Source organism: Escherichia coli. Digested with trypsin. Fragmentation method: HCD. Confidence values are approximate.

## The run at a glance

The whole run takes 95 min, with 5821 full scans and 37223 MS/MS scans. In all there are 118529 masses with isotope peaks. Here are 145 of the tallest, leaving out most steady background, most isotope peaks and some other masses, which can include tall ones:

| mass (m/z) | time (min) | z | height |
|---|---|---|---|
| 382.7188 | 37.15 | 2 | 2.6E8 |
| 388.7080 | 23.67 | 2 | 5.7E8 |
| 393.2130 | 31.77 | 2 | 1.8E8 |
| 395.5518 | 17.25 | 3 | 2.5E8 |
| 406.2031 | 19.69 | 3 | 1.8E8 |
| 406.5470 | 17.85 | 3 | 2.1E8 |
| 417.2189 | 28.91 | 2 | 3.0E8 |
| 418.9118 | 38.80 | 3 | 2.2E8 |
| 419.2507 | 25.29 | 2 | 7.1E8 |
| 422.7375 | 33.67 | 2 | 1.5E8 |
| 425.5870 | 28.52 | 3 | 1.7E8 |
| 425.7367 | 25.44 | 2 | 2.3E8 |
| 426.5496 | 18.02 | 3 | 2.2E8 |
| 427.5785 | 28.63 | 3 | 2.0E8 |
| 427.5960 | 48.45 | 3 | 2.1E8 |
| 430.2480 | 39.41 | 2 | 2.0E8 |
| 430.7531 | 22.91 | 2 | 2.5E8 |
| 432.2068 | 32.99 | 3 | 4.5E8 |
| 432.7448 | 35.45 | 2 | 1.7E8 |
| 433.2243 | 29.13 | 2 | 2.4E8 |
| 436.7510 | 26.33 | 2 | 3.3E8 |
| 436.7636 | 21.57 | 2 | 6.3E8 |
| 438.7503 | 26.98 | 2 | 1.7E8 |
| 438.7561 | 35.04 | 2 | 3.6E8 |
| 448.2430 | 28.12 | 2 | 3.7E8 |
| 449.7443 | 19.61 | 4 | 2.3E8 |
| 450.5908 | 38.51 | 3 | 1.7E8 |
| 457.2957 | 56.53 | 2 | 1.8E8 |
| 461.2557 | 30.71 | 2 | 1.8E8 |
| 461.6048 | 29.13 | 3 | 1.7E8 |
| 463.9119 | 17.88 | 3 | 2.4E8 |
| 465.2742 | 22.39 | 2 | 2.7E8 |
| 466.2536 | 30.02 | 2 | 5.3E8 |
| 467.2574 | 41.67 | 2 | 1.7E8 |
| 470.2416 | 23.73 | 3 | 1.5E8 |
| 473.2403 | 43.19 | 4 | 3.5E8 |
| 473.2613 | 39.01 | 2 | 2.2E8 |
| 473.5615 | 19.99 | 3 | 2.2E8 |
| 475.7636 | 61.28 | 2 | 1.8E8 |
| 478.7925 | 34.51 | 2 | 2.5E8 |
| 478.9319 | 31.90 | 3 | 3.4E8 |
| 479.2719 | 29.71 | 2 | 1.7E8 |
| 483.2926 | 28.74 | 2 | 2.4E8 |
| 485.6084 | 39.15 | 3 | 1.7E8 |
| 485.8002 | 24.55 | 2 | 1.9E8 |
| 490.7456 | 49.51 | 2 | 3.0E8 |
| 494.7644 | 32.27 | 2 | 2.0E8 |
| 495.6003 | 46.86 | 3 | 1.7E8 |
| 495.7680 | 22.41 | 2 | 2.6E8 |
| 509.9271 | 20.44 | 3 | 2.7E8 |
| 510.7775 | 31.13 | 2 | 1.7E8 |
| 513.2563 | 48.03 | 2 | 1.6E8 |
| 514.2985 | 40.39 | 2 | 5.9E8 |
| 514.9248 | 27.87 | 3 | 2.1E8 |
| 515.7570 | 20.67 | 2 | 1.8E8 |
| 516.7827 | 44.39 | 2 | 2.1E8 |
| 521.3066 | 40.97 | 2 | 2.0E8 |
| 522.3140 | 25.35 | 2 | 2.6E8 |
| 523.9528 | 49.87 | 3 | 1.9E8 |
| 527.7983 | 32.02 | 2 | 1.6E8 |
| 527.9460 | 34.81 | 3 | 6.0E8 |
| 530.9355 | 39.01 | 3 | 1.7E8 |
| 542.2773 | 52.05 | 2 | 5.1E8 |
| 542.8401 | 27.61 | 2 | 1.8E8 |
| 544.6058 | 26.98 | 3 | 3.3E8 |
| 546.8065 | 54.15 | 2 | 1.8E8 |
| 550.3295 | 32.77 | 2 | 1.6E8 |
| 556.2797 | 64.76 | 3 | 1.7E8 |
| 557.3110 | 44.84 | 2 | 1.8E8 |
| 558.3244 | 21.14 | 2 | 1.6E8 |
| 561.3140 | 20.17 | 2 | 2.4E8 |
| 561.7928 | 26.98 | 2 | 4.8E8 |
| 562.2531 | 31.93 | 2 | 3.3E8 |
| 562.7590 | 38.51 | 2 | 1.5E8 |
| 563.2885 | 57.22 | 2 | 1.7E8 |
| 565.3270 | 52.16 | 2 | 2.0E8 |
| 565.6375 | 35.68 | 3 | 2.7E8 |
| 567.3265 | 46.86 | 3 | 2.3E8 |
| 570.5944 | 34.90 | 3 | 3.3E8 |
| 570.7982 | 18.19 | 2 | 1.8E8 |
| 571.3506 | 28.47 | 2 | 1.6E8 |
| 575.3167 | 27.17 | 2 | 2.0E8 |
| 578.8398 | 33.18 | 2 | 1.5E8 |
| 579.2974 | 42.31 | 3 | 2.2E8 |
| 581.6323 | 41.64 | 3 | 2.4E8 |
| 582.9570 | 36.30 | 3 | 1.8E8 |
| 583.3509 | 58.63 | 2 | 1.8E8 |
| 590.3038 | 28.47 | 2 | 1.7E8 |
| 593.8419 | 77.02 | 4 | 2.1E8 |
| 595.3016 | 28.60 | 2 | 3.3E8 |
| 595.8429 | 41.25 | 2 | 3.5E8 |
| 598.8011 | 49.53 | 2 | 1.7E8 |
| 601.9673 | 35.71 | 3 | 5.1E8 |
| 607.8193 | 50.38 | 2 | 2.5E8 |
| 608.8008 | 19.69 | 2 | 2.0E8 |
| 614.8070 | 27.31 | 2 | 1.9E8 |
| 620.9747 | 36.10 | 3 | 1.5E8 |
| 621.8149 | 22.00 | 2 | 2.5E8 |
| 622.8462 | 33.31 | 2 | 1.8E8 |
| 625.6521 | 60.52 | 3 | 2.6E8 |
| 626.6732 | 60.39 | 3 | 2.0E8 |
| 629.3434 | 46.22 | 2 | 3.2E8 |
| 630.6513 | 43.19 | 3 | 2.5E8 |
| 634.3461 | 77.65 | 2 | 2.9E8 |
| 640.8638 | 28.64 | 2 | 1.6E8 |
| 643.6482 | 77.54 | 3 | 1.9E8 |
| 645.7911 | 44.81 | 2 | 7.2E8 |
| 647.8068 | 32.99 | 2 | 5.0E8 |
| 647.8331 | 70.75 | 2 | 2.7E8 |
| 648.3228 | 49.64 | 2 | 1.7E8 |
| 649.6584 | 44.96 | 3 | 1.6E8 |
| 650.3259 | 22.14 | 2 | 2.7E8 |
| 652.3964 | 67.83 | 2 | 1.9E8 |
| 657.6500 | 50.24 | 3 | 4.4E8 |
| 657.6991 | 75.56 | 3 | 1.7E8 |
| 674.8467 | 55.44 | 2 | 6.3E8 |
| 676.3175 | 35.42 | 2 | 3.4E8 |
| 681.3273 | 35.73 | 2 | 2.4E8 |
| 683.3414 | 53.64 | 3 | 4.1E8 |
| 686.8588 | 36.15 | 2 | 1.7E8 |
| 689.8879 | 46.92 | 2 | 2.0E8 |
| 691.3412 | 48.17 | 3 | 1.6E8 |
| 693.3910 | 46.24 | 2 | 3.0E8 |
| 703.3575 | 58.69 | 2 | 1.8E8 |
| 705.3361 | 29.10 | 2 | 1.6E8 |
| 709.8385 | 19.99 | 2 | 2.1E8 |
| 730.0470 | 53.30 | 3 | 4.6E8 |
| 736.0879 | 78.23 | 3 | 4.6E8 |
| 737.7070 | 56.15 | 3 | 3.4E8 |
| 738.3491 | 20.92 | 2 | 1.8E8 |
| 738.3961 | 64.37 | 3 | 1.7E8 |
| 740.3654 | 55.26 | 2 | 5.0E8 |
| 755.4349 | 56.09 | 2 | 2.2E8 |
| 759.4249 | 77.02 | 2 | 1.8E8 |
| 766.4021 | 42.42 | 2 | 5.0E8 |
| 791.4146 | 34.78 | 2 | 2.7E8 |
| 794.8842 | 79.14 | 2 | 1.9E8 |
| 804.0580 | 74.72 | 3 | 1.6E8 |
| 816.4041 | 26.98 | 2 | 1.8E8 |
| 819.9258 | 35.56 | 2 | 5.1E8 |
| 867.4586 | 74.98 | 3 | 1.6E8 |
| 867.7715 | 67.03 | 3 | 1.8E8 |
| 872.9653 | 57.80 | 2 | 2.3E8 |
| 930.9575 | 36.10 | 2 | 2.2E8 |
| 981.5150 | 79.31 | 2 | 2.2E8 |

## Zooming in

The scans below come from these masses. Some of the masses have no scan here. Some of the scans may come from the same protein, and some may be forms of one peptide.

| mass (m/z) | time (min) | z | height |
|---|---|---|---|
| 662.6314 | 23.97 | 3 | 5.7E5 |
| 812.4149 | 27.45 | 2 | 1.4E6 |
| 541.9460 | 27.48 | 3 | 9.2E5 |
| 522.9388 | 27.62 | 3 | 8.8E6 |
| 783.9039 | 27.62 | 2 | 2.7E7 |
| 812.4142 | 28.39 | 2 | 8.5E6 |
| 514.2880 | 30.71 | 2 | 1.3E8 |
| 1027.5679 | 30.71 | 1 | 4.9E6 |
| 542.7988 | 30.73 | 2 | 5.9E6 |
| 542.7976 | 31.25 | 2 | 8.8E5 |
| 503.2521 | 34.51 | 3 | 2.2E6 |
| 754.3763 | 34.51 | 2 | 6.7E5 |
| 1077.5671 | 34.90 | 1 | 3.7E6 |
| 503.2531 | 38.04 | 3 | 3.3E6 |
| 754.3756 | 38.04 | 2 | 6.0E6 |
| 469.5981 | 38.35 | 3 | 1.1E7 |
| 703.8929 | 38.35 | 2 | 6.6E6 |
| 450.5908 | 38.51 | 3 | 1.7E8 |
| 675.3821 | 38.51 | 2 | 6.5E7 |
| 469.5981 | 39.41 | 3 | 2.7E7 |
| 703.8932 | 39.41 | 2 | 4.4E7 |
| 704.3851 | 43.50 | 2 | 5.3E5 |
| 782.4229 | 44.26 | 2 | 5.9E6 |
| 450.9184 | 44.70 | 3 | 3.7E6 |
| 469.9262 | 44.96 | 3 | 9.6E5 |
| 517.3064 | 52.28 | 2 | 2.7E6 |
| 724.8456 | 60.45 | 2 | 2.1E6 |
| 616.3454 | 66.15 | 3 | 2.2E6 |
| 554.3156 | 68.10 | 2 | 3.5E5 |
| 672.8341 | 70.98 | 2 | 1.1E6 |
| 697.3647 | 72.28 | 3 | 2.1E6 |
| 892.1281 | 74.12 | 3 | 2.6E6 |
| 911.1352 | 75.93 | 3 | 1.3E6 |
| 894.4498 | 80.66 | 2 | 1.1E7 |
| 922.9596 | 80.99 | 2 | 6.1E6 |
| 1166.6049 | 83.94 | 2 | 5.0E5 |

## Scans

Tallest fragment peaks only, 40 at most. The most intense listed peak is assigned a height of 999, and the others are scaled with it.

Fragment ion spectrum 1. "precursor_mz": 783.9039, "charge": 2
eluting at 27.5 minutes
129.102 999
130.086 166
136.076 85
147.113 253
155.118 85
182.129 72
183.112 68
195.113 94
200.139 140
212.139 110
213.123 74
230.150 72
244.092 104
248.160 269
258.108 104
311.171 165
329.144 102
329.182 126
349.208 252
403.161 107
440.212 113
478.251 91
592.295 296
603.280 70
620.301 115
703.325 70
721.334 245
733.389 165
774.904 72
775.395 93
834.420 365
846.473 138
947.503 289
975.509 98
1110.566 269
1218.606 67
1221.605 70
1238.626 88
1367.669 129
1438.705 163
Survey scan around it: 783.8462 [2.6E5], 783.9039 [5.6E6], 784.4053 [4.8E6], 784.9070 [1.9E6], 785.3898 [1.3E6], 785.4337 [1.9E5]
First choice: KAEQYLLENETTK
Est. probability: 99%
Peak annotations:
* 129.102 = y1-H2O
* 130.086 = y1-NH3
* 136.076 = imm. Y
* 147.113 = y1
* 182.129 = b2-H2O
* 183.112 = b2-NH3
* 200.139 = b2
* 230.150 = y2-H2O
* 244.092 = int(EN)
* 248.160 = y2
* 258.108 = int(EQ)
* 311.171 = b3-H2O
* 329.144 = int(AEQ)
* 329.182 = b3
* 349.208 = y3
* 440.212 = b4-NH3
* 478.251 = y4
* 592.295 = y5
* 603.280 = b5-NH3
* 620.301 = b5
* 703.325 = y6-H2O
* 721.334 = y6
* 733.389 = b6
* 774.904 = p-H2O++
* 775.395 = p-NH3++
* 834.420 = y7
* 846.473 = b7
* 947.503 = y8
* 975.509 = b8
* 1110.566 = y9
* 1218.606 = b10
* 1221.605 = y10-NH3
* 1238.626 = y10
* 1367.669 = y11
* 1438.705 = y12

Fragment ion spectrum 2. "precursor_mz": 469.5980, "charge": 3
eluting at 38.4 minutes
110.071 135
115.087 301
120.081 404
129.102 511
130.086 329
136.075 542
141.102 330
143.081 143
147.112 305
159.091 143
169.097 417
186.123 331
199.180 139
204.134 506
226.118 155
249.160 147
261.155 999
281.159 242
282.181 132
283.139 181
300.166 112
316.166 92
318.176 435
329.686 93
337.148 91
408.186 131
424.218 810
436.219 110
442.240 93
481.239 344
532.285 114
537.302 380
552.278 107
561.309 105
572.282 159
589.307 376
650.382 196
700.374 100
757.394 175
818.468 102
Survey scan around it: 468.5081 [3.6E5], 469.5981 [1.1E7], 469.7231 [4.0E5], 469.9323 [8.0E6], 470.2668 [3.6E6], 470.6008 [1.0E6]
First choice: [+57.0215]-AANKFPAIIYGGK
Est. probability: 45%
Other possibilities: AANK[+57.0215]FPAIIYGGK (25%)
The site of the modification is ambiguous.
Peak annotations under the best match:
* 120.081 = imm. F
* 129.102 = y1-H2O
* 130.086 = y1-NH3
* 136.075 = imm. Y
* 141.102 = int(PA-CO)
* 147.112 = y1
* 169.097 = int(PA)
* 186.123 = y2-H2O
* 204.134 = y2
* 261.155 = y3
* 282.181 = int(PAI)
* 316.166 = int(FPA)
* 424.218 = y4
* 442.240 = b4
* 537.302 = y5
* 561.309 = a5
* 572.282 = b5-NH3
* 589.307 = b5
* 650.382 = y6
* 757.394 = b7
* 818.468 = y8

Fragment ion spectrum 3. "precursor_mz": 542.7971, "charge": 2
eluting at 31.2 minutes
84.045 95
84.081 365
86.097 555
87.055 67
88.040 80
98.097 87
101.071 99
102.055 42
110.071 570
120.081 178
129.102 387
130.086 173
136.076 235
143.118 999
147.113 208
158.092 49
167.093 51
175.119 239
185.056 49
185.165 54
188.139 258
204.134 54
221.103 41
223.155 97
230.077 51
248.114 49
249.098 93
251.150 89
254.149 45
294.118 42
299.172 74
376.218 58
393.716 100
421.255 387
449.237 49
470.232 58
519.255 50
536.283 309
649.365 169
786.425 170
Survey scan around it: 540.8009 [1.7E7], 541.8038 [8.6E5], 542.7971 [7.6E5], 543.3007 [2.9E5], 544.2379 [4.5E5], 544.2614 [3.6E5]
First choice: [+57.0215]-LQHIDFVR
Est. probability: 70%
Peak annotations:
* 84.045 = imm. Q-NH3
* 86.097 = imm. L/I
* 88.040 = imm. D
* 101.071 = imm. Q
* 110.071 = imm. H
* 120.081 = imm. F
* 143.118 = a1
* 158.092 = y1-NH3
* 175.119 = y1
* 223.155 = int(HI-CO)
* 251.150 = int(HI)
* 299.172 = b2
* 393.716 = y6++
* 421.255 = y3
* 519.255 = y4-NH3
* 536.283 = y4
* 649.365 = y5
* 786.425 = y6

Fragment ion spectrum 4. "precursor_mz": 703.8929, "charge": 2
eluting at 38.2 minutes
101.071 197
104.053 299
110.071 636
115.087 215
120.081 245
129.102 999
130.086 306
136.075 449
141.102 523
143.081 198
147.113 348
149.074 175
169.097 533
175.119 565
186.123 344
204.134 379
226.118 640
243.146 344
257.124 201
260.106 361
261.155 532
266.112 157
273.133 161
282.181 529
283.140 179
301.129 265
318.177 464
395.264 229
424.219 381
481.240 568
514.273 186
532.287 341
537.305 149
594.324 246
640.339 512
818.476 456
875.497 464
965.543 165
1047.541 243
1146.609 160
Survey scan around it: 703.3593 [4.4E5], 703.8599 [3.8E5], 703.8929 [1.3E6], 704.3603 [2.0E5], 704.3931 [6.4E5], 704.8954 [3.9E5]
First choice: no peptide assigned

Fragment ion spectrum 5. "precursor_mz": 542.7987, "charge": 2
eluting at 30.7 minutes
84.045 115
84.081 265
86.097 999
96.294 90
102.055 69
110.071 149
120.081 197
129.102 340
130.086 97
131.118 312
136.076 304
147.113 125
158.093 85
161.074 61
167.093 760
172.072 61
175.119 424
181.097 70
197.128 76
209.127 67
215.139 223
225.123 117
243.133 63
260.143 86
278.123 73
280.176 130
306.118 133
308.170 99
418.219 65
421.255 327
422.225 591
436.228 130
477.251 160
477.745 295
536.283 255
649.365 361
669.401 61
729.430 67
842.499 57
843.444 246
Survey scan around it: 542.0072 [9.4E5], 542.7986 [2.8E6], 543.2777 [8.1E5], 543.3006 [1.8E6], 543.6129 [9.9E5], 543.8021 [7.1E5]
First choice: LQH[+57.0215]IDFVR
Est. probability: 90%
Peak annotations:
* 84.045 = imm. Q-NH3
* 86.097 = imm. L/I
* 110.071 = imm. H
* 120.081 = imm. F
* 158.093 = y1-NH3
* 175.119 = y1
* 225.123 = b2-NH3
* 280.176 = int(H[+57.0215]I-CO)
* 308.170 = int(H[+57.0215]I)
* 418.219 = b3-H2O
* 421.255 = y3
* 422.225 = y6++
* 436.228 = b3
* 477.251 = y7-H2O++
* 477.745 = y7-NH3++
* 536.283 = y4
* 649.365 = y5
* 843.444 = y6

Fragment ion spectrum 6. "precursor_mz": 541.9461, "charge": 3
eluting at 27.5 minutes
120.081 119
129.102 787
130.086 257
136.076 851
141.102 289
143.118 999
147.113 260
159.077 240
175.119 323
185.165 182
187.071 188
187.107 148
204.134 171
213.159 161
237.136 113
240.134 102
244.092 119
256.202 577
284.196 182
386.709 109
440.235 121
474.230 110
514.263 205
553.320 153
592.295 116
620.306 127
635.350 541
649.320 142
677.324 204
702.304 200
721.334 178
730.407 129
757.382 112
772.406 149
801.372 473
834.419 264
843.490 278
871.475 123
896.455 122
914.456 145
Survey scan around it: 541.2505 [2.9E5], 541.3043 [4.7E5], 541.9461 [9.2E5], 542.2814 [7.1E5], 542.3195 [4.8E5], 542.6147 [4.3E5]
Against scan 1, the neutral mass is about 57.02 Da heavier. Recurring here: that scan's y1, y5, y6 and y7. Shifted by that mass: scan 1's b5 to 677.324.
First choice: [+57.0215]-KAEQYLLENETTK
Est. probability: 50%
Other possibilities: K[+57.0215]AEQYLLENETTK (5%)
The site of the modification is ambiguous.
Peak annotations under the best match:
* 120.081 = b2-H2O++
* 129.102 = y1-H2O
* 130.086 = y1-NH3
* 136.076 = imm. Y
* 147.113 = y1
* 240.134 = b2-NH3
* 514.263 = b4
* 592.295 = y5
* 677.324 = b5
* 721.334 = y6
* 834.419 = y7

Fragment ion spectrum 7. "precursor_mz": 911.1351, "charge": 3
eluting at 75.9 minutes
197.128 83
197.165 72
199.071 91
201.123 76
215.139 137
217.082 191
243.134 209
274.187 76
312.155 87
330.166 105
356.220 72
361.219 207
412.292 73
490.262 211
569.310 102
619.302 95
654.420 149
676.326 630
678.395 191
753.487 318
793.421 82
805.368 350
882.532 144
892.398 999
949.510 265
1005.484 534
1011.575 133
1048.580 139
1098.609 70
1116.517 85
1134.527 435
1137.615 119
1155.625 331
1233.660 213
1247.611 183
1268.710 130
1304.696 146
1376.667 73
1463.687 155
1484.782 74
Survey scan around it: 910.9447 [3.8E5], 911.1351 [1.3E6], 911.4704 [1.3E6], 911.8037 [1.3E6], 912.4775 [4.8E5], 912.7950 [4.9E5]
First choice: [+57.0215]-KLIELVEESGISELEISEGEESVR
Est. probability: 70%
Peak annotations:
* 199.071 = int(ES-H2O)
* 201.123 = int(IS)
* 215.139 = int(IE-CO)
* 217.082 = int(ES)
* 243.134 = int(IE)
* 274.187 = y2
* 312.155 = int(ISE-H2O)
* 330.166 = int(ISE)
* 356.220 = int(LIE)
* 361.219 = y3
* 412.292 = b3
* 490.262 = y4
* 569.310 = b10-H2O++
* 619.302 = y5
* 654.420 = b5
* 676.326 = y6
* 753.487 = b6
* 805.368 = y7
* 882.532 = b7
* 892.398 = y8
* 1005.484 = y9
* 1011.575 = b8
* 1098.609 = b9
* 1116.517 = y10-H2O
* 1134.527 = y10
* 1137.615 = b10-H2O
* 1155.625 = b10
* 1247.611 = y11
* 1268.710 = b11
* 1463.687 = y13
* 1484.782 = b13

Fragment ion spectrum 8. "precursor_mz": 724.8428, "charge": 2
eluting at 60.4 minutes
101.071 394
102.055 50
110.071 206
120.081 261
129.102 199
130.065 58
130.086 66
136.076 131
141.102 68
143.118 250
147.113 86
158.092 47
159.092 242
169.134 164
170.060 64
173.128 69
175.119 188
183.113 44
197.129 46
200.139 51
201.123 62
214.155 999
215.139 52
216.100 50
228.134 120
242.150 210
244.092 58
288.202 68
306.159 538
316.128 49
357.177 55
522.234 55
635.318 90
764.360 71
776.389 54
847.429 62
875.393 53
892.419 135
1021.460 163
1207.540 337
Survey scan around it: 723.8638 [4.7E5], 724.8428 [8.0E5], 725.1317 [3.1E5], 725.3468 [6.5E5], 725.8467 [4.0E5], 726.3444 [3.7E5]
First choice: [+57.0215]-AIWEQELTDMR
Est. probability: 65%
Peak annotations:
* 101.071 = a1
* 102.055 = imm. E
* 158.092 = y1-NH3
* 159.092 = imm. W
* 175.119 = y1
* 197.129 = int(LT-H2O)
* 214.155 = a2
* 215.139 = int(LT)
* 242.150 = b2
* 306.159 = y2
* 316.128 = int(WE)
* 522.234 = y4
* 635.318 = y5
* 764.360 = y6
* 875.393 = y7-NH3
* 892.419 = y7
* 1021.460 = y8
* 1207.540 = y9

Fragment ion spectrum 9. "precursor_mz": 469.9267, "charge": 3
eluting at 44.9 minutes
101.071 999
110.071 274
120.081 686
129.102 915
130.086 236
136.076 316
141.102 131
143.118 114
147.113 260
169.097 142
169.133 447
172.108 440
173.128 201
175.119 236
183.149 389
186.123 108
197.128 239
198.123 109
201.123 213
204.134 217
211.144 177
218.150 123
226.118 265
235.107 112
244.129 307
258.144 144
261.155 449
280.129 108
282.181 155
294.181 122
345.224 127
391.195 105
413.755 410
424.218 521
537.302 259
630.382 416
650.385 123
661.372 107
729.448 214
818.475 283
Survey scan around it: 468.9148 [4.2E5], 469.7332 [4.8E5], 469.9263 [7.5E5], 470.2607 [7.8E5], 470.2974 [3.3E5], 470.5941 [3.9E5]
First choice: AANK[+58.0055]FPAIIYGGK
Est. probability: 65%
Peak annotations:
* 120.081 = imm. F
* 129.102 = y1-H2O
* 130.086 = y1-NH3
* 136.076 = imm. Y
* 147.113 = y1
* 186.123 = y2-H2O
* 204.134 = y2
* 244.129 = y3-NH3
* 261.155 = y3
* 282.181 = int(PAI)
* 391.195 = int(IYGG)
* 424.218 = y4
* 537.302 = y5
* 650.385 = y6
* 818.475 = y8

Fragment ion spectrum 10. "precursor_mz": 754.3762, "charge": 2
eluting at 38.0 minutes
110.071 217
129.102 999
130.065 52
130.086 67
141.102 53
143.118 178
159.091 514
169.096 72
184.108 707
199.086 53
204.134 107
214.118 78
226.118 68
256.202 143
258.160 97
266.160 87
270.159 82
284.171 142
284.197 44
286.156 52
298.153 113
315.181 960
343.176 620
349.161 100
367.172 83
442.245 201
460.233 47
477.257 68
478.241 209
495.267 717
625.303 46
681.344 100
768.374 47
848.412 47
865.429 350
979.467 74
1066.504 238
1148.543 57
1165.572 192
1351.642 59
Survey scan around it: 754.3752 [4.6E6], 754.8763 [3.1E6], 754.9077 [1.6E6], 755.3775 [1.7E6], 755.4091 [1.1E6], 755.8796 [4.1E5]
First choice: [+57.0215]-VWVSNPSWPNHK
Est. probability: 90%
Peak annotations:
* 110.071 = imm. H
* 129.102 = a1
* 130.086 = y1-NH3
* 159.091 = imm. W
* 258.160 = int(WV-CO)
* 266.160 = y2-H2O
* 284.171 = y2
* 286.156 = int(WV)
* 315.181 = a2
* 343.176 = b2
* 349.161 = int(PNH)
* 442.245 = b3
* 477.257 = y4-H2O
* 478.241 = y4-NH3
* 495.267 = y4
* 625.303 = b5-H2O
* 681.344 = y5
* 768.374 = y6
* 865.429 = y7
* 979.467 = y8
* 1066.504 = y9
* 1148.543 = y10-NH3
* 1165.572 = y10
* 1351.642 = y11

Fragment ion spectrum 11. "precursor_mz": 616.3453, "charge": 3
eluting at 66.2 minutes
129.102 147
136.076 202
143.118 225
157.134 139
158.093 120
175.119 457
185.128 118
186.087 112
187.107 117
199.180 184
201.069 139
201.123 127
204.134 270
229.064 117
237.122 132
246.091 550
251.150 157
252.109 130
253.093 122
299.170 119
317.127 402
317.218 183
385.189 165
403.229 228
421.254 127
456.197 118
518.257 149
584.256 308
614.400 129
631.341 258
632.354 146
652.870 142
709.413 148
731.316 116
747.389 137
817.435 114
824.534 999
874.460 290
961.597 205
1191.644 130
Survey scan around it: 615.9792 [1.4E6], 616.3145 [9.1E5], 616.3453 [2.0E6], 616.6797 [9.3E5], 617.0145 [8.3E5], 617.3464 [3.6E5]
First choice: MNAIIIDDHPLAIAAIR
Est. probability: 99%
Peak annotations:
* 157.134 = int(AI-CO)
* 158.093 = y1-NH3
* 175.119 = y1
* 185.128 = int(AI)
* 186.087 = int(NA)
* 229.064 = b2-NH3
* 246.091 = b2
* 253.093 = int(DH)
* 299.170 = int(NAI)
* 317.127 = b3
* 614.400 = y6
* 652.870 = y12++
* 709.413 = y13++
* 824.534 = y8
* 961.597 = y9
* 1191.644 = y11
Likely co-fragmented peptide: NHGFQFQLGSVIDIDR, 3+, precursor 615.98. Ions: b2 252.109, y3 403.229, b4 456.197, y4 518.257, b5 584.256, y5 631.341, y7 817.435, y8 874.460

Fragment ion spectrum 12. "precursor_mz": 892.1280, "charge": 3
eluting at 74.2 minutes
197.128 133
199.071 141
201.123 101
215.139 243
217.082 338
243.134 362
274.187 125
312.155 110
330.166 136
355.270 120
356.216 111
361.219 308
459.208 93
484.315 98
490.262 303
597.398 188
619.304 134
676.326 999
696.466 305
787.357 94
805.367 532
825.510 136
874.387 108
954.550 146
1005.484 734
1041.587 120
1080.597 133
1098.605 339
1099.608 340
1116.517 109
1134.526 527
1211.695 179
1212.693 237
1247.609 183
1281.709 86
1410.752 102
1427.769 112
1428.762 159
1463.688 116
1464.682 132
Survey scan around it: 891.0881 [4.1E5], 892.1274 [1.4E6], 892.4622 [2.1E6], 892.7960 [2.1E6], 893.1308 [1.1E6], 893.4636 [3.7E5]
First choice: KLIELVEESGISELEISEGEESVR
Est. probability: 99%
Peak annotations:
* 199.071 = int(ES-H2O)
* 201.123 = int(IS)
* 215.139 = int(IE-CO)
* 217.082 = int(ES)
* 243.134 = int(IE)
* 274.187 = y2
* 312.155 = int(ISE-H2O)
* 330.166 = int(ISE)
* 355.270 = b3
* 356.216 = int(LIE)
* 361.219 = y3
* 459.208 = int(SELE)
* 484.315 = b4
* 490.262 = y4
* 597.398 = b5
* 619.304 = y5
* 676.326 = y6
* 696.466 = b6
* 787.357 = y7-H2O
* 805.367 = y7
* 825.510 = b7
* 874.387 = y8-H2O
* 954.550 = b8
* 1005.484 = y9
* 1041.587 = b9
* 1080.597 = b10-H2O
* 1098.605 = b10
* 1099.608 = b10 isotope
* 1116.517 = y10-H2O
* 1134.526 = y10
* 1211.695 = b11
* 1212.693 = b11 isotope
* 1247.609 = y11
* 1427.769 = b13
* 1428.762 = b13 isotope
* 1463.688 = y13
* 1464.682 = y13 isotope

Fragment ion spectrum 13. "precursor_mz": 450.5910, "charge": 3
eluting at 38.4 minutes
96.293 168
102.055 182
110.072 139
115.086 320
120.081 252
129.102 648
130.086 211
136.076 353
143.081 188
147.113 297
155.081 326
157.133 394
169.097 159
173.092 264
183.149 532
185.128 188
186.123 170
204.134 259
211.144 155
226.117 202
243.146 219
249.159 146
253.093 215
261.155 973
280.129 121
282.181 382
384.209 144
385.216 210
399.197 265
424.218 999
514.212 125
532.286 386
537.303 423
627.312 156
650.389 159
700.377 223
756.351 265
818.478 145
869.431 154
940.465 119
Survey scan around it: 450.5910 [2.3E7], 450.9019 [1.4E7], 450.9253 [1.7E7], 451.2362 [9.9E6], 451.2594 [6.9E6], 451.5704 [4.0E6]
First choice: AANKFPAIIYGGK
Est. probability: 99%
Peak annotations:
* 115.086 = a2
* 120.081 = imm. F
* 129.102 = y1-H2O
* 130.086 = y1-NH3
* 136.076 = imm. Y
* 143.081 = b2
* 147.113 = y1
* 157.133 = int(AI-CO)
* 169.097 = int(PA)
* 185.128 = int(AI)
* 186.123 = y2-H2O
* 204.134 = y2
* 243.146 = y3-H2O
* 261.155 = y3
* 282.181 = int(PAI)
* 385.216 = b4
* 424.218 = y4
* 532.286 = b5
* 537.303 = y5
* 650.389 = y6
* 700.377 = b7
* 818.478 = y8
Likely co-fragmented peptide: EAPLAIELDHDK, 3+, precursor 450.90. Ions: y3 399.197, y5 627.312, y6 756.351, y7 869.431

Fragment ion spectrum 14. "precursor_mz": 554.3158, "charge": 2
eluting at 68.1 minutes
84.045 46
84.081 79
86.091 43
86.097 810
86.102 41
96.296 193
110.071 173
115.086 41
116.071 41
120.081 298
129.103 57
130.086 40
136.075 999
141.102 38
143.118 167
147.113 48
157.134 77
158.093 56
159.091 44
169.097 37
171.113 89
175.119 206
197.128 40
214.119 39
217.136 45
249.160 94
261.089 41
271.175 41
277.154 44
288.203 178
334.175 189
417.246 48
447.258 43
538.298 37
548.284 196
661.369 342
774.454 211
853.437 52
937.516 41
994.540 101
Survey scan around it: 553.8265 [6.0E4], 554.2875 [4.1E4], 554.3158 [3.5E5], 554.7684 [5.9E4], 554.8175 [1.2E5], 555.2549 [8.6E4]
First choice: LGYLLMELR
Est. probability: 99%
Peak annotations:
* 84.045 = imm. E-H2O
* 86.097 = imm. L/I
* 136.075 = imm. Y
* 143.118 = a2
* 158.093 = y1-NH3
* 171.113 = b2
* 175.119 = y1
* 249.160 = int(YL-CO)
* 261.089 = int(ME)
* 271.175 = y2-NH3
* 277.154 = int(YL)
* 288.203 = y2
* 334.175 = b3
* 417.246 = y3
* 447.258 = b4
* 548.284 = y4
* 661.369 = y5
* 774.454 = y6
* 937.516 = y7
* 994.540 = y8

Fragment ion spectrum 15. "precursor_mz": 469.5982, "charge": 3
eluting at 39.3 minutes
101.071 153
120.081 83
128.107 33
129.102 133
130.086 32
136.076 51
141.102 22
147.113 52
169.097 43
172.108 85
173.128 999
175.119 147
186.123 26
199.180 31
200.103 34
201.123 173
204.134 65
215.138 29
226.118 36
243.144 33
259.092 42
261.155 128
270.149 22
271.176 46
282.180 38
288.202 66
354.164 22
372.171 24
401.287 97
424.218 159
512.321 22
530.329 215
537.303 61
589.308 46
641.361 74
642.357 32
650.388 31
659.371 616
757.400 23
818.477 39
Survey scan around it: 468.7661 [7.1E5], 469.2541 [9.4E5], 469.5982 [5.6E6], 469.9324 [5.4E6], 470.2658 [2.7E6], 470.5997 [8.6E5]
Compared with scan 13, the neutral mass is about 57.02 Da heavier. The peaks in common include scan 13's y1, y2, y3, y4, y5, y6 and y8. Shifted by that mass: that scan's b2 to 200.103, b5 to 589.308, b7 to 757.400.
First choice: [+57.0215]-AANKFPAIIYGGK
Est. probability: 70%
Peak annotations:
* 101.071 = a1
* 120.081 = imm. F
* 129.102 = y1-H2O
* 130.086 = y1-NH3
* 136.076 = imm. Y
* 147.113 = y1
* 172.108 = a2
* 186.123 = y2-H2O
* 200.103 = b2
* 204.134 = y2
* 243.144 = y3-H2O
* 261.155 = y3
* 282.180 = int(PAI)
* 424.218 = y4
* 537.303 = y5
* 589.308 = b5
* 650.388 = y6
* 757.400 = b7
* 818.477 = y8

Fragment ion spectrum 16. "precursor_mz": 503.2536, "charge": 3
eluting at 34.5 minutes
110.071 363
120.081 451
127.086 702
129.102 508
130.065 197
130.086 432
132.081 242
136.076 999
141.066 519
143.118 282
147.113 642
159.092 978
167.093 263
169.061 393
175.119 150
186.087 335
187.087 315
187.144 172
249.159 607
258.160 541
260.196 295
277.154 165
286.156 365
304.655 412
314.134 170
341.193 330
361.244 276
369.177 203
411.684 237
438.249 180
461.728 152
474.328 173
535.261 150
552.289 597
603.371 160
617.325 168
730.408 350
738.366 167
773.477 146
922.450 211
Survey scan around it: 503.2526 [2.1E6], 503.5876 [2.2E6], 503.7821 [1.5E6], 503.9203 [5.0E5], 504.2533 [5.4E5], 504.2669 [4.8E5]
First choice: VWVSNPSWPNH[+57.0215]K
Est. probability: 90%
Peak annotations:
* 110.071 = imm. H
* 129.102 = y1-H2O
* 130.086 = y1-NH3
* 147.113 = y1
* 159.092 = imm. W
* 258.160 = a2
* 286.156 = b2
* 341.193 = y2
* 461.728 = y7++
* 535.261 = y4-NH3
* 552.289 = y4
* 738.366 = y5
* 922.450 = y7

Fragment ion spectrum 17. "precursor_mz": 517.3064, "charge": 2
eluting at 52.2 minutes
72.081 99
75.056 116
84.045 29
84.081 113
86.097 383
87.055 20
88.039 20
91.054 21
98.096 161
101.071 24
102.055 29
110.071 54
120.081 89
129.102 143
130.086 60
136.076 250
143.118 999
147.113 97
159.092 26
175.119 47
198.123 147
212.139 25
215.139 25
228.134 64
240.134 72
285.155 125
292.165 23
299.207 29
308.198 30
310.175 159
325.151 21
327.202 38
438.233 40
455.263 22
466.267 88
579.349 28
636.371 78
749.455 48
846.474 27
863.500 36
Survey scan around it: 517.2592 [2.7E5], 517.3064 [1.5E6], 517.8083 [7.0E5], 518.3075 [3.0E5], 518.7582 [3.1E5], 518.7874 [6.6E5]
First choice: [+57.0215]-INLGIGVYK
Est. probability: 90%
Peak annotations:
* 72.081 = imm. V
* 84.081 = imm. K-NH3
* 86.097 = imm. L/I
* 87.055 = imm. N
* 129.102 = y1-H2O
* 130.086 = y1-NH3
* 136.076 = imm. Y
* 143.118 = a1
* 147.113 = y1
* 228.134 = int(NL)
* 285.155 = b2
* 292.165 = y2-H2O
* 310.175 = y2
* 327.202 = int(GIGV)
* 438.233 = b4-NH3
* 455.263 = b4
* 466.267 = y4
* 579.349 = y5
* 636.371 = y6
* 749.455 = y7
* 846.474 = y8-NH3
* 863.500 = y8

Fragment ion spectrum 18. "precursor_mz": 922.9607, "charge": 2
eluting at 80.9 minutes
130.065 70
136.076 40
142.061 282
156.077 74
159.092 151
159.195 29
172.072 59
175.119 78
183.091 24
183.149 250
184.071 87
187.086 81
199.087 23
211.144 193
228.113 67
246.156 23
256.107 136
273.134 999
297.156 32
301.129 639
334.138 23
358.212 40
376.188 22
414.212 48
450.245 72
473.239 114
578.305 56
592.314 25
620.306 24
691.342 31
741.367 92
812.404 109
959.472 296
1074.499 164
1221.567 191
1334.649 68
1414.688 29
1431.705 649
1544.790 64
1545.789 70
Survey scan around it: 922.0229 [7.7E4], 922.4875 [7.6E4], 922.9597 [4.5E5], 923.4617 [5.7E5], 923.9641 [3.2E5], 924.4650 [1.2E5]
First choice: [+57.0215]-GWLPLFDFAYQGFAR
Est. probability: 70%
Peak annotations:
* 136.076 = imm. Y
* 159.092 = imm. W
* 175.119 = y1
* 183.149 = int(LP-CO)
* 211.144 = int(LP)
* 246.156 = y2
* 273.134 = a2
* 301.129 = b2
* 334.138 = int(DFA)
* 358.212 = int(PLF)
* 376.188 = int(LFD)
* 414.212 = b3
* 450.245 = y4
* 473.239 = int(PLFD)
* 578.305 = y5
* 620.306 = int(PLFDF)
* 691.342 = int(PLFDFA)
* 741.367 = y6
* 812.404 = y7
* 959.472 = y8
* 1074.499 = y9
* 1221.567 = y10
* 1334.649 = y11
* 1414.688 = y12-NH3
* 1431.705 = y12
* 1544.790 = y13
* 1545.789 = y13 isotope

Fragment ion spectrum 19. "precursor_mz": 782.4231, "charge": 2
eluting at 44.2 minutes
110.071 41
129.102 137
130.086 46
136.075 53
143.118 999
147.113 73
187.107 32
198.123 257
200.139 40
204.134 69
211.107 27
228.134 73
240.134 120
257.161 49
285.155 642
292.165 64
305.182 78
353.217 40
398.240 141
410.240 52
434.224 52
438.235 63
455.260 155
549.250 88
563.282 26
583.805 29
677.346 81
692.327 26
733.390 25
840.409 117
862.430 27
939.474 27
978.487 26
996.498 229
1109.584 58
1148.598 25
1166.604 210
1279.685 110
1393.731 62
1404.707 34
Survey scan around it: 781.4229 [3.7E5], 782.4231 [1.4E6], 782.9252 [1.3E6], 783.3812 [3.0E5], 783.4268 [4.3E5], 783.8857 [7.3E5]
Relative to scan 17, the neutral mass is about 530.23 Da heavier. Recurring here: scan 17's b2, b4 and y1. Moved by the same mass: scan 17's y2 to 840.409 (y7 here), y4 to 996.498 (y9 here), y5 to 1109.584 (y10 here), y6 to 1166.604 (y11 here), y7 to 1279.685 (y12 here).
First choice: [+57.0215]-INLGIGVYKDETGK
Est. probability: 90%
Peak annotations:
* 129.102 = y1-H2O
* 130.086 = y1-NH3
* 136.075 = imm. Y
* 143.118 = a1
* 147.113 = y1
* 187.107 = y2-NH3
* 200.139 = int(NL-CO)
* 204.134 = y2
* 228.134 = int(NL)
* 257.161 = a2
* 285.155 = b2
* 292.165 = int(YK)
* 305.182 = y3
* 398.240 = b3
* 434.224 = y4
* 438.235 = b4-NH3
* 455.260 = b4
* 549.250 = y5
* 583.805 = y11++
* 677.346 = y6
* 840.409 = y7
* 939.474 = y8
* 978.487 = y9-H2O
* 996.498 = y9
* 1109.584 = y10
* 1148.598 = y11-H2O
* 1166.604 = y11
* 1279.685 = y12
* 1393.731 = y13

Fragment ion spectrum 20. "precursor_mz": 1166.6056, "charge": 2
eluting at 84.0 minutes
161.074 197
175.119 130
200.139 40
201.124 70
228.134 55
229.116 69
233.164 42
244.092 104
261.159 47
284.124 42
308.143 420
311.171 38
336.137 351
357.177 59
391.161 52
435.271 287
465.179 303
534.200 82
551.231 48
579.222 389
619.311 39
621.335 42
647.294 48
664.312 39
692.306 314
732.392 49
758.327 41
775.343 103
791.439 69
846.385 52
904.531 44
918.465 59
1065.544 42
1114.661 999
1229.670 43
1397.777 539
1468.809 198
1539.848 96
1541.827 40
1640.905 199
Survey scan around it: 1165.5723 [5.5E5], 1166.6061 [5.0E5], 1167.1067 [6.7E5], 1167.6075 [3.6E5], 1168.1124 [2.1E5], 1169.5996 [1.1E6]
First choice: [+57.0215]-MFENITAAPADPILGLADLFR
Est. probability: 75%
Peak annotations:
* 161.074 = a1
* 175.119 = y1
* 200.139 = int(NI-CO)
* 201.124 = int(DL-CO)
* 228.134 = int(NI)
* 229.116 = int(DL)
* 233.164 = int(LF-CO)
* 244.092 = int(EN)
* 261.159 = int(LF)
* 284.124 = int(PAD)
* 308.143 = a2
* 311.171 = int(AAPA)
* 336.137 = b2
* 357.177 = int(ENI)
* 391.161 = int(FEN)
* 435.271 = y3
* 465.179 = b3
* 551.231 = a4
* 579.222 = b4
* 621.335 = y5
* 664.312 = a5
* 692.306 = b5
* 775.343 = b6-H2O
* 791.439 = y7
* 846.385 = b7-H2O
* 904.531 = y8
* 1114.661 = y10
* 1397.777 = y13
* 1468.809 = y14
* 1539.848 = y15
* 1640.905 = y16

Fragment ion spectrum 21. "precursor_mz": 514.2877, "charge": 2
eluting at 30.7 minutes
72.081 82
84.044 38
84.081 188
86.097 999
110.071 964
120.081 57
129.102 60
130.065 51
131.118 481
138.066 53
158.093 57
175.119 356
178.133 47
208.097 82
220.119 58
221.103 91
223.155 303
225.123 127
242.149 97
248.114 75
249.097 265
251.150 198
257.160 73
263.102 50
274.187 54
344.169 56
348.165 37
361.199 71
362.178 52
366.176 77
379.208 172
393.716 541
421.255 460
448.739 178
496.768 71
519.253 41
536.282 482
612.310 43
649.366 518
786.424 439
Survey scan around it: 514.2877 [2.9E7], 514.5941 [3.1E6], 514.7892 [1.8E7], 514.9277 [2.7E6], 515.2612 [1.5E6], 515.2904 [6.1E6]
Compared with scan 5, this peptide measures about 57.02 Da lighter. Recurring here: scan 5's y1, y3, y4 and y5. Moved by the same mass, divided by the ion's charge: scan 5's b3 to 379.208, y6 to 786.424, y6++ to 393.716.
First choice: LQHIDFVR
Est. probability: 99%
Peak annotations:
* 72.081 = imm. V
* 84.044 = imm. Q-NH3
* 86.097 = imm. L/I
* 110.071 = imm. H
* 120.081 = imm. F
* 158.093 = y1-NH3
* 175.119 = y1
* 223.155 = int(HI-CO)
* 225.123 = b2-NH3
* 242.149 = b2
* 251.150 = int(HI)
* 257.160 = y2-NH3
* 263.102 = int(DF)
* 274.187 = y2
* 361.199 = b3-H2O
* 362.178 = b3-NH3
* 366.176 = int(HID)
* 379.208 = b3
* 393.716 = y6++
* 421.255 = y3
* 448.739 = y7-H2O++
* 519.253 = y4-NH3
* 536.282 = y4
* 649.366 = y5
* 786.424 = y6

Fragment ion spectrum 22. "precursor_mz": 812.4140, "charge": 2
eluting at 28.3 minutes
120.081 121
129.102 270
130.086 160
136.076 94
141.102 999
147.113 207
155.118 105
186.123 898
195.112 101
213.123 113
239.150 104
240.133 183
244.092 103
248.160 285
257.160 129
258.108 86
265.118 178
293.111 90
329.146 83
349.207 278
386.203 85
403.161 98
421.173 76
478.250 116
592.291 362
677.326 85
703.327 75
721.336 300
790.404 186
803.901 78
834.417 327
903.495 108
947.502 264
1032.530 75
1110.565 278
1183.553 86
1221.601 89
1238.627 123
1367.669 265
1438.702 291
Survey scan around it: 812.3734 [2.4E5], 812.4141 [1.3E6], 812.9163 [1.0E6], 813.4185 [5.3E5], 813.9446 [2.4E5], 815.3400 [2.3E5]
Compared with scan 1, the neutral mass is about 57.02 Da heavier. The peaks in common include that scan's y5, y6, y7, y8, y9, y10, y11 and y12. Moved by the same mass: scan 1's b2 to 257.160, b3 to 386.203, b5 to 677.326, b6 to 790.404, b7 to 903.495.
First choice: [+57.0215]-KAEQYLLENETTK
Est. probability: 90%
Peak annotations:
* 129.102 = y1-H2O
* 130.086 = y1-NH3
* 136.076 = imm. Y
* 147.113 = y1
* 186.123 = b1
* 239.150 = b2-H2O
* 240.133 = b2-NH3
* 244.092 = int(EN)
* 248.160 = y2
* 257.160 = b2
* 258.108 = int(EQ)
* 329.146 = int(AEQ)
* 349.207 = y3
* 386.203 = b3
* 403.161 = int(EQY-H2O)
* 421.173 = int(EQY)
* 478.250 = y4
* 592.291 = y5
* 677.326 = b5
* 703.327 = y6-H2O
* 721.336 = y6
* 790.404 = b6
* 803.901 = p-NH3++
* 834.417 = y7
* 903.495 = b7
* 947.502 = y8
* 1032.530 = b8
* 1110.565 = y9
* 1221.601 = y10-NH3
* 1238.627 = y10
* 1367.669 = y11
* 1438.702 = y12

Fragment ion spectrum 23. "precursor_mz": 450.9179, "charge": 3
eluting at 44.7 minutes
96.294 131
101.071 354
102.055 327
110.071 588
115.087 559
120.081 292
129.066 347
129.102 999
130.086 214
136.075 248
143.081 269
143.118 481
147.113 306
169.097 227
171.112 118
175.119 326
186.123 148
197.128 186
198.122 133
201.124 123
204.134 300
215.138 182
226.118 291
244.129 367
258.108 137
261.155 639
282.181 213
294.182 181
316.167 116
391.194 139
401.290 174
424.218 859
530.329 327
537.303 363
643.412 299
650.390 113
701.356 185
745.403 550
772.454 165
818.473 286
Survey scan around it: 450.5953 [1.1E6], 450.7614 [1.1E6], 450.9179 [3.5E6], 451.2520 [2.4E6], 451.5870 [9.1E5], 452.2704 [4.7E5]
Against scan 13, the neutral mass is about 0.98 Da heavier. Recurring here: scan 13's b2, y1, y2, y3, y4, y5, y6 and y8. Shifted by that mass: that scan's b7 to 701.356.
First choice: AAN[+0.9840]KFPAIIYGGK
Est. probability: 98%
Peak annotations:
* 115.087 = a2
* 120.081 = imm. F
* 129.102 = y1-H2O
* 130.086 = y1-NH3
* 136.075 = imm. Y
* 143.081 = b2
* 147.113 = y1
* 169.097 = int(PA)
* 186.123 = y2-H2O
* 204.134 = y2
* 244.129 = y3-NH3
* 258.108 = b3
* 261.155 = y3
* 282.181 = int(PAI)
* 316.167 = int(FPA)
* 391.194 = int(N[+0.9840]KF)
* 424.218 = y4
* 537.303 = y5
* 650.390 = y6
* 701.356 = b7
* 818.473 = y8

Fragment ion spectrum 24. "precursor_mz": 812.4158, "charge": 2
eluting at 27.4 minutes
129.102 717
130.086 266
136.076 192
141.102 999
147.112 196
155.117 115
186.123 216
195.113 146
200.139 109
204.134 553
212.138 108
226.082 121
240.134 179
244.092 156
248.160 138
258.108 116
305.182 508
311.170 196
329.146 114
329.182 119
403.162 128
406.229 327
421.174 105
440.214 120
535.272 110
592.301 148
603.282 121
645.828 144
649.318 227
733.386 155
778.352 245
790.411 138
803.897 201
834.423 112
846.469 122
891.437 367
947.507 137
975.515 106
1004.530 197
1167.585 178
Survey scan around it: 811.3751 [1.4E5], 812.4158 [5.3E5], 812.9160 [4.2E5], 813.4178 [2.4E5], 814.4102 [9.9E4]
Compared with scan 1, the neutral mass is about 57.02 Da heavier. Recurring here: that scan's b2, b3, b6, b7 and b8. Moved by the same mass: that scan's y1 to 204.134, y2 to 305.182, y3 to 406.229, y4 to 535.272, y5 to 649.318.
First choice: KAEQYLLENETTK[+57.0215]
Est. probability: 50%
Other possibilities: KAEQYLLENE[+57.0215]TTK (10%)
The site of the modification is ambiguous.
Peak annotations under the best match:
* 136.076 = imm. Y
* 186.123 = y1-H2O
* 200.139 = b2
* 204.134 = y1
* 226.082 = int(EN-H2O)
* 244.092 = int(EN)
* 258.108 = int(EQ)
* 305.182 = y2
* 311.170 = b3-H2O
* 329.146 = int(AEQ)
* 329.182 = b3
* 403.162 = int(EQY-H2O)
* 406.229 = y3
* 421.174 = int(EQY)
* 440.214 = b4-NH3
* 535.272 = y4
* 603.282 = b5-NH3
* 649.318 = y5
* 733.386 = b6
* 778.352 = y6
* 803.897 = p-NH3++
* 846.469 = b7
* 891.437 = y7
* 975.515 = b8
* 1004.530 = y8
* 1167.585 = y9

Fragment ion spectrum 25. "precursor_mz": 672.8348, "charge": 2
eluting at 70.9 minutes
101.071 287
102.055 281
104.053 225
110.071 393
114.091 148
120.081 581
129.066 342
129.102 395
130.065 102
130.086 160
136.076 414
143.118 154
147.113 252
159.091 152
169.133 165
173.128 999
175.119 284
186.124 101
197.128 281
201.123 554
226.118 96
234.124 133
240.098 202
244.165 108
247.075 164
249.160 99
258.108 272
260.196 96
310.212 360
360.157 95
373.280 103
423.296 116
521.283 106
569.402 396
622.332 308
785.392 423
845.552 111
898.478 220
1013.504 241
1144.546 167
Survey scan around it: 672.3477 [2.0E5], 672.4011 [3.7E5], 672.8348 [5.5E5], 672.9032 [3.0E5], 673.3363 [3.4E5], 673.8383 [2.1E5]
First choice: SLMDLYTFAQR
Est. probability: 99%
Peak annotations:
* 101.071 = imm. Q
* 104.053 = imm. M
* 120.081 = imm. F
* 136.076 = imm. Y
* 173.128 = a2
* 175.119 = y1
* 201.123 = b2
* 247.075 = int(MD)
* 360.157 = int(LMD)
* 521.283 = y4
* 622.332 = y5
* 785.392 = y6
* 898.478 = y7
* 1013.504 = y8
* 1144.546 = y9
Likely co-fragmented peptide: GAEQIYIPVLIK, 2+, precursor 672.40. Ions: b2 129.066, y1 147.113, b3 258.108, y2 260.196, y3 373.280, y5 569.402, y7 845.552

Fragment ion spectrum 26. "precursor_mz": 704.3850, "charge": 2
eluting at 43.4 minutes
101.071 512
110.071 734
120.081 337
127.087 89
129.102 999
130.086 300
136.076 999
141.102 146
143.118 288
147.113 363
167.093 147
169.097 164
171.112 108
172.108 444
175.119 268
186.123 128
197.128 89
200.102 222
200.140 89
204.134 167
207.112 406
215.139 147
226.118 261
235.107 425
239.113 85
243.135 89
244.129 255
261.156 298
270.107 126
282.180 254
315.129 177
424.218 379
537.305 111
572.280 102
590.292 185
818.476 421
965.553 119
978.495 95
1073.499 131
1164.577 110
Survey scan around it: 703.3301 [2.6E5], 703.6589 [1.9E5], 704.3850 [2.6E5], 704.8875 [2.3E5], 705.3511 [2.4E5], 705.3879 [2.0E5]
First choice: AANK[+58.0055]FPAIIYGGK
Est. probability: 45%
Other possibilities: [+58.0055]-AANKFPAIIYGGK (5%)
The site of the modification is ambiguous.
Peak annotations under the best match:
* 120.081 = imm. F
* 129.102 = y1-H2O
* 130.086 = y1-NH3
* 136.076 = imm. Y
* 147.113 = y1
* 186.123 = y2-H2O
* 204.134 = y2
* 239.113 = b3-H2O
* 244.129 = y3-NH3
* 261.156 = y3
* 282.180 = int(PAI)
* 424.218 = y4
* 537.305 = y5
* 572.280 = b5-H2O
* 590.292 = b5
* 818.476 = y8
* 965.553 = y9

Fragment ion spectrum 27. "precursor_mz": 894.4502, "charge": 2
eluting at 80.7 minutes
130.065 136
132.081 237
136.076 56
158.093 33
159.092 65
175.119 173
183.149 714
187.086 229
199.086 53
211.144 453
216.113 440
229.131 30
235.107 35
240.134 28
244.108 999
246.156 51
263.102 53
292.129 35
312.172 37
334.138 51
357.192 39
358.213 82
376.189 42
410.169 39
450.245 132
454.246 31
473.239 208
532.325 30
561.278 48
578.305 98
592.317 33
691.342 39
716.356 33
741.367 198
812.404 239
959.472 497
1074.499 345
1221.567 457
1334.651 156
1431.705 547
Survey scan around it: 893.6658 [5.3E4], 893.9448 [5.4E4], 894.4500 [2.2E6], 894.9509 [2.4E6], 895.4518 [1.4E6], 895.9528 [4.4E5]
First choice: GWLPLFDFAYQGFAR
Est. probability: 99%
Peak annotations:
* 136.076 = imm. Y
* 158.093 = y1-NH3
* 159.092 = imm. W
* 175.119 = y1
* 183.149 = int(LP-CO)
* 211.144 = int(LP)
* 216.113 = a2
* 229.131 = y2-NH3
* 235.107 = int(AY)
* 244.108 = b2
* 246.156 = y2
* 263.102 = int(FD)
* 292.129 = int(YQ)
* 334.138 = int(DFA)
* 357.192 = b3
* 358.213 = int(PLF)
* 376.189 = int(LFD)
* 410.169 = int(FDF)
* 450.245 = y4
* 454.246 = b4
* 473.239 = int(PLFD)
* 561.278 = y5-NH3
* 578.305 = y5
* 691.342 = int(PLFDFA)
* 716.356 = y12++
* 741.367 = y6
* 812.404 = y7
* 959.472 = y8
* 1074.499 = y9
* 1221.567 = y10
* 1334.651 = y11
* 1431.705 = y12

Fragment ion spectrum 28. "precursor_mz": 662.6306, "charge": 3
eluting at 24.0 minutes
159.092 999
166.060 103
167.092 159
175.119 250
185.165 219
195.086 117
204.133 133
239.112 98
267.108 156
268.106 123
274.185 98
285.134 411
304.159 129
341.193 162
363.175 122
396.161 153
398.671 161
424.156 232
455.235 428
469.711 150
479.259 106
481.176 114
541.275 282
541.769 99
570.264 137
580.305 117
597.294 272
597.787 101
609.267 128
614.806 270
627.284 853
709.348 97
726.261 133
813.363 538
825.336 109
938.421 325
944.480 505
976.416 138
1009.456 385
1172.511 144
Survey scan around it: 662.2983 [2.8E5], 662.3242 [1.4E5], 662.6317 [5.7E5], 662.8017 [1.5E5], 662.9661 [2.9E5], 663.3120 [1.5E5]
First choice: LVEHTENDAYWGDGGHGK via the M+1 peak
Est. probability: 99%
Peak annotations:
* 159.092 = imm. W
* 167.092 = int(GH-CO)
* 185.165 = a2
* 195.086 = int(GH)
* 204.133 = y2
* 239.112 = int(HT)
* 267.108 = int(EH)
* 341.193 = y3
* 398.671 = y8-NH3++
* 455.235 = y5
* 469.711 = b8++
* 479.259 = b4
* 570.264 = y6
* 580.305 = b5
* 609.267 = y7-H2O
* 627.284 = y7
* 709.348 = b6
* 813.363 = y8
* 938.421 = b8
* 976.416 = y9
* 1009.456 = b9
* 1172.511 = b10

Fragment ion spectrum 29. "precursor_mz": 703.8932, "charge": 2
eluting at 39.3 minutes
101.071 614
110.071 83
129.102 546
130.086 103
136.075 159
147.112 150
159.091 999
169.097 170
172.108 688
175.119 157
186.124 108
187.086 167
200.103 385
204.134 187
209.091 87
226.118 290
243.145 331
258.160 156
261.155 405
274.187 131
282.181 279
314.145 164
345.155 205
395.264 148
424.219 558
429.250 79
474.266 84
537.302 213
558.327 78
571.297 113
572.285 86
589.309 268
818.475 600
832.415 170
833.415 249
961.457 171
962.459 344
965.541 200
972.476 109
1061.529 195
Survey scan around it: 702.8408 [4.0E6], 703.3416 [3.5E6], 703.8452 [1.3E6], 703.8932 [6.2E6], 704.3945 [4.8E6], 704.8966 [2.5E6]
Relative to scan 13, the neutral mass is about 57.02 Da heavier. Shared peaks include scan 13's y1, y2, y3, y4, y5 and y8. Moved by the same mass: scan 13's b2 to 200.103, b5 to 589.309.
First choice: [+57.0215]-AANKFPAIIYGGK
Est. probability: 70%
Peak annotations:
* 101.071 = a1
* 129.102 = y1-H2O
* 130.086 = y1-NH3
* 136.075 = imm. Y
* 147.112 = y1
* 169.097 = int(PA)
* 172.108 = a2
* 186.124 = y2-H2O
* 200.103 = b2
* 204.134 = y2
* 243.145 = y3-H2O
* 261.155 = y3
* 282.181 = int(PAI)
* 314.145 = b3
* 395.264 = int(PAII)
* 424.219 = y4
* 429.250 = int(FPAI)
* 537.302 = y5
* 558.327 = int(PAIIY)
* 571.297 = b5-H2O
* 572.285 = b5-NH3
* 589.309 = b5
* 818.475 = y8
* 965.541 = y9

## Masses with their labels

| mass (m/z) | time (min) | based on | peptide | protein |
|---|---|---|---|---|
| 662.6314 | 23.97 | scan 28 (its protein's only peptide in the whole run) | LVEHTENDAYWGDGGHGK via the M+1 peak | ybiA (rests on one peptide) |
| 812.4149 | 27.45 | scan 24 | KAEQYLLENETTK[+57.0215] (uncertain) | aspC, if the peptide is right |
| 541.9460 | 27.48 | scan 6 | [+57.0215]-KAEQYLLENETTK (uncertain) | aspC, if the peptide is right |
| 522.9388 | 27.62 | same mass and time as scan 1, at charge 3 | KAEQYLLENETTK | aspC |
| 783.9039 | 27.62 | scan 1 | KAEQYLLENETTK | aspC |
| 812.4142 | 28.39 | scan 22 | [+57.0215]-KAEQYLLENETTK | aspC |
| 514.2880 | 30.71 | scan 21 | LQHIDFVR | rplY |
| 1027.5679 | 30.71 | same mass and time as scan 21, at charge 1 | LQHIDFVR | rplY |
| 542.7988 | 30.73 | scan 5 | LQH[+57.0215]IDFVR | rplY |
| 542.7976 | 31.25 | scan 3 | [+57.0215]-LQHIDFVR (uncertain) | rplY, if the peptide is right |
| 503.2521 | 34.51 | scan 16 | VWVSNPSWPNH[+57.0215]K | aspC |
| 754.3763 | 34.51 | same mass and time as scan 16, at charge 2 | VWVSNPSWPNH[+57.0215]K | aspC |
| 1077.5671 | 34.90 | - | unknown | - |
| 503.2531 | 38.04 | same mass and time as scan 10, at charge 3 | [+57.0215]-VWVSNPSWPNHK | aspC |
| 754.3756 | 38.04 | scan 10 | [+57.0215]-VWVSNPSWPNHK | aspC |
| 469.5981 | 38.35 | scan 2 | [+57.0215]-AANKFPAIIYGGK (only a guess) | rplY, if the peptide is right |
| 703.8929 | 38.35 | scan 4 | unknown | - |
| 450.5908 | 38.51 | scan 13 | AANKFPAIIYGGK | rplY |
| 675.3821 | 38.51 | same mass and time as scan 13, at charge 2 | AANKFPAIIYGGK | rplY |
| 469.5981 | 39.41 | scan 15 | [+57.0215]-AANKFPAIIYGGK (uncertain) | rplY, if the peptide is right |
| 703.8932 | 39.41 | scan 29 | [+57.0215]-AANKFPAIIYGGK (uncertain) | rplY, if the peptide is right |
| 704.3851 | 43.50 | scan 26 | AANK[+58.0055]FPAIIYGGK (only a guess) | rplY, if the peptide is right |
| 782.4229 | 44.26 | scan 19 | [+57.0215]-INLGIGVYKDETGK | aspC |
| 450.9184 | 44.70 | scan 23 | AAN[+0.9840]KFPAIIYGGK | rplY |
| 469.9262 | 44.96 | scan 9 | AANK[+58.0055]FPAIIYGGK (uncertain) | rplY, if the peptide is right |
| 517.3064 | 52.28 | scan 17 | [+57.0215]-INLGIGVYK | aspC |
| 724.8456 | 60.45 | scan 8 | [+57.0215]-AIWEQELTDMR (uncertain) | aspC, if the peptide is right |
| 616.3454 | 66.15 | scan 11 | MNAIIIDDHPLAIAAIR | evgA |
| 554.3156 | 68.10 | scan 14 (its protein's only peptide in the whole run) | LGYLLMELR | ybiA (rests on one peptide) |
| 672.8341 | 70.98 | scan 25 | SLMDLYTFAQR | evgA |
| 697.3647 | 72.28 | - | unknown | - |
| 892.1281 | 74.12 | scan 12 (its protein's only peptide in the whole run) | KLIELVEESGISELEISEGEESVR | accB (rests on one peptide) |
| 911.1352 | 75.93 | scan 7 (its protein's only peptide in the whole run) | [+57.0215]-KLIELVEESGISELEISEGEESVR (uncertain) | accB, if the peptide is right (rests on one peptide) |
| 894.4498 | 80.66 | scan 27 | GWLPLFDFAYQGFAR | aspC |
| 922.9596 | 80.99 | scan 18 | [+57.0215]-GWLPLFDFAYQGFAR (uncertain) | aspC, if the peptide is right |
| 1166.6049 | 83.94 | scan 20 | [+57.0215]-MFENITAAPADPILGLADLFR (uncertain) | aspC, if the peptide is right |

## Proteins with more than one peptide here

- Scans 1, 10, 16, 17, 19, 22 and 27: 5 peptides of Aspartate aminotransferase (aspC, P00509). These scans cover residues 29-42, 51-63, 123-134 and 205-219 of its 396 residues. Scans 6, 8, 18, 20 and 24 may belong here too.
- Scans 5, 13, 21 and 23: 2 peptides of Large ribosomal subunit protein bL25 (rplY, P68919). These scans cover residues 22-34 and 86-93 of its 94 residues. Scans 2, 3, 9, 15, 26 and 29 may belong here too.
- Scans 11 and 25: 2 peptides of DNA-binding transcriptional activator EvgA (evgA, P0ACZ6). These scans cover residues 1-17 and 190-200 of its 204 residues.
- Scans 14 and 28: 2 peptides of N-glycosidase YbiA (ybiA, P30176). These scans cover residues 123-140 and 145-153 of its 160 residues.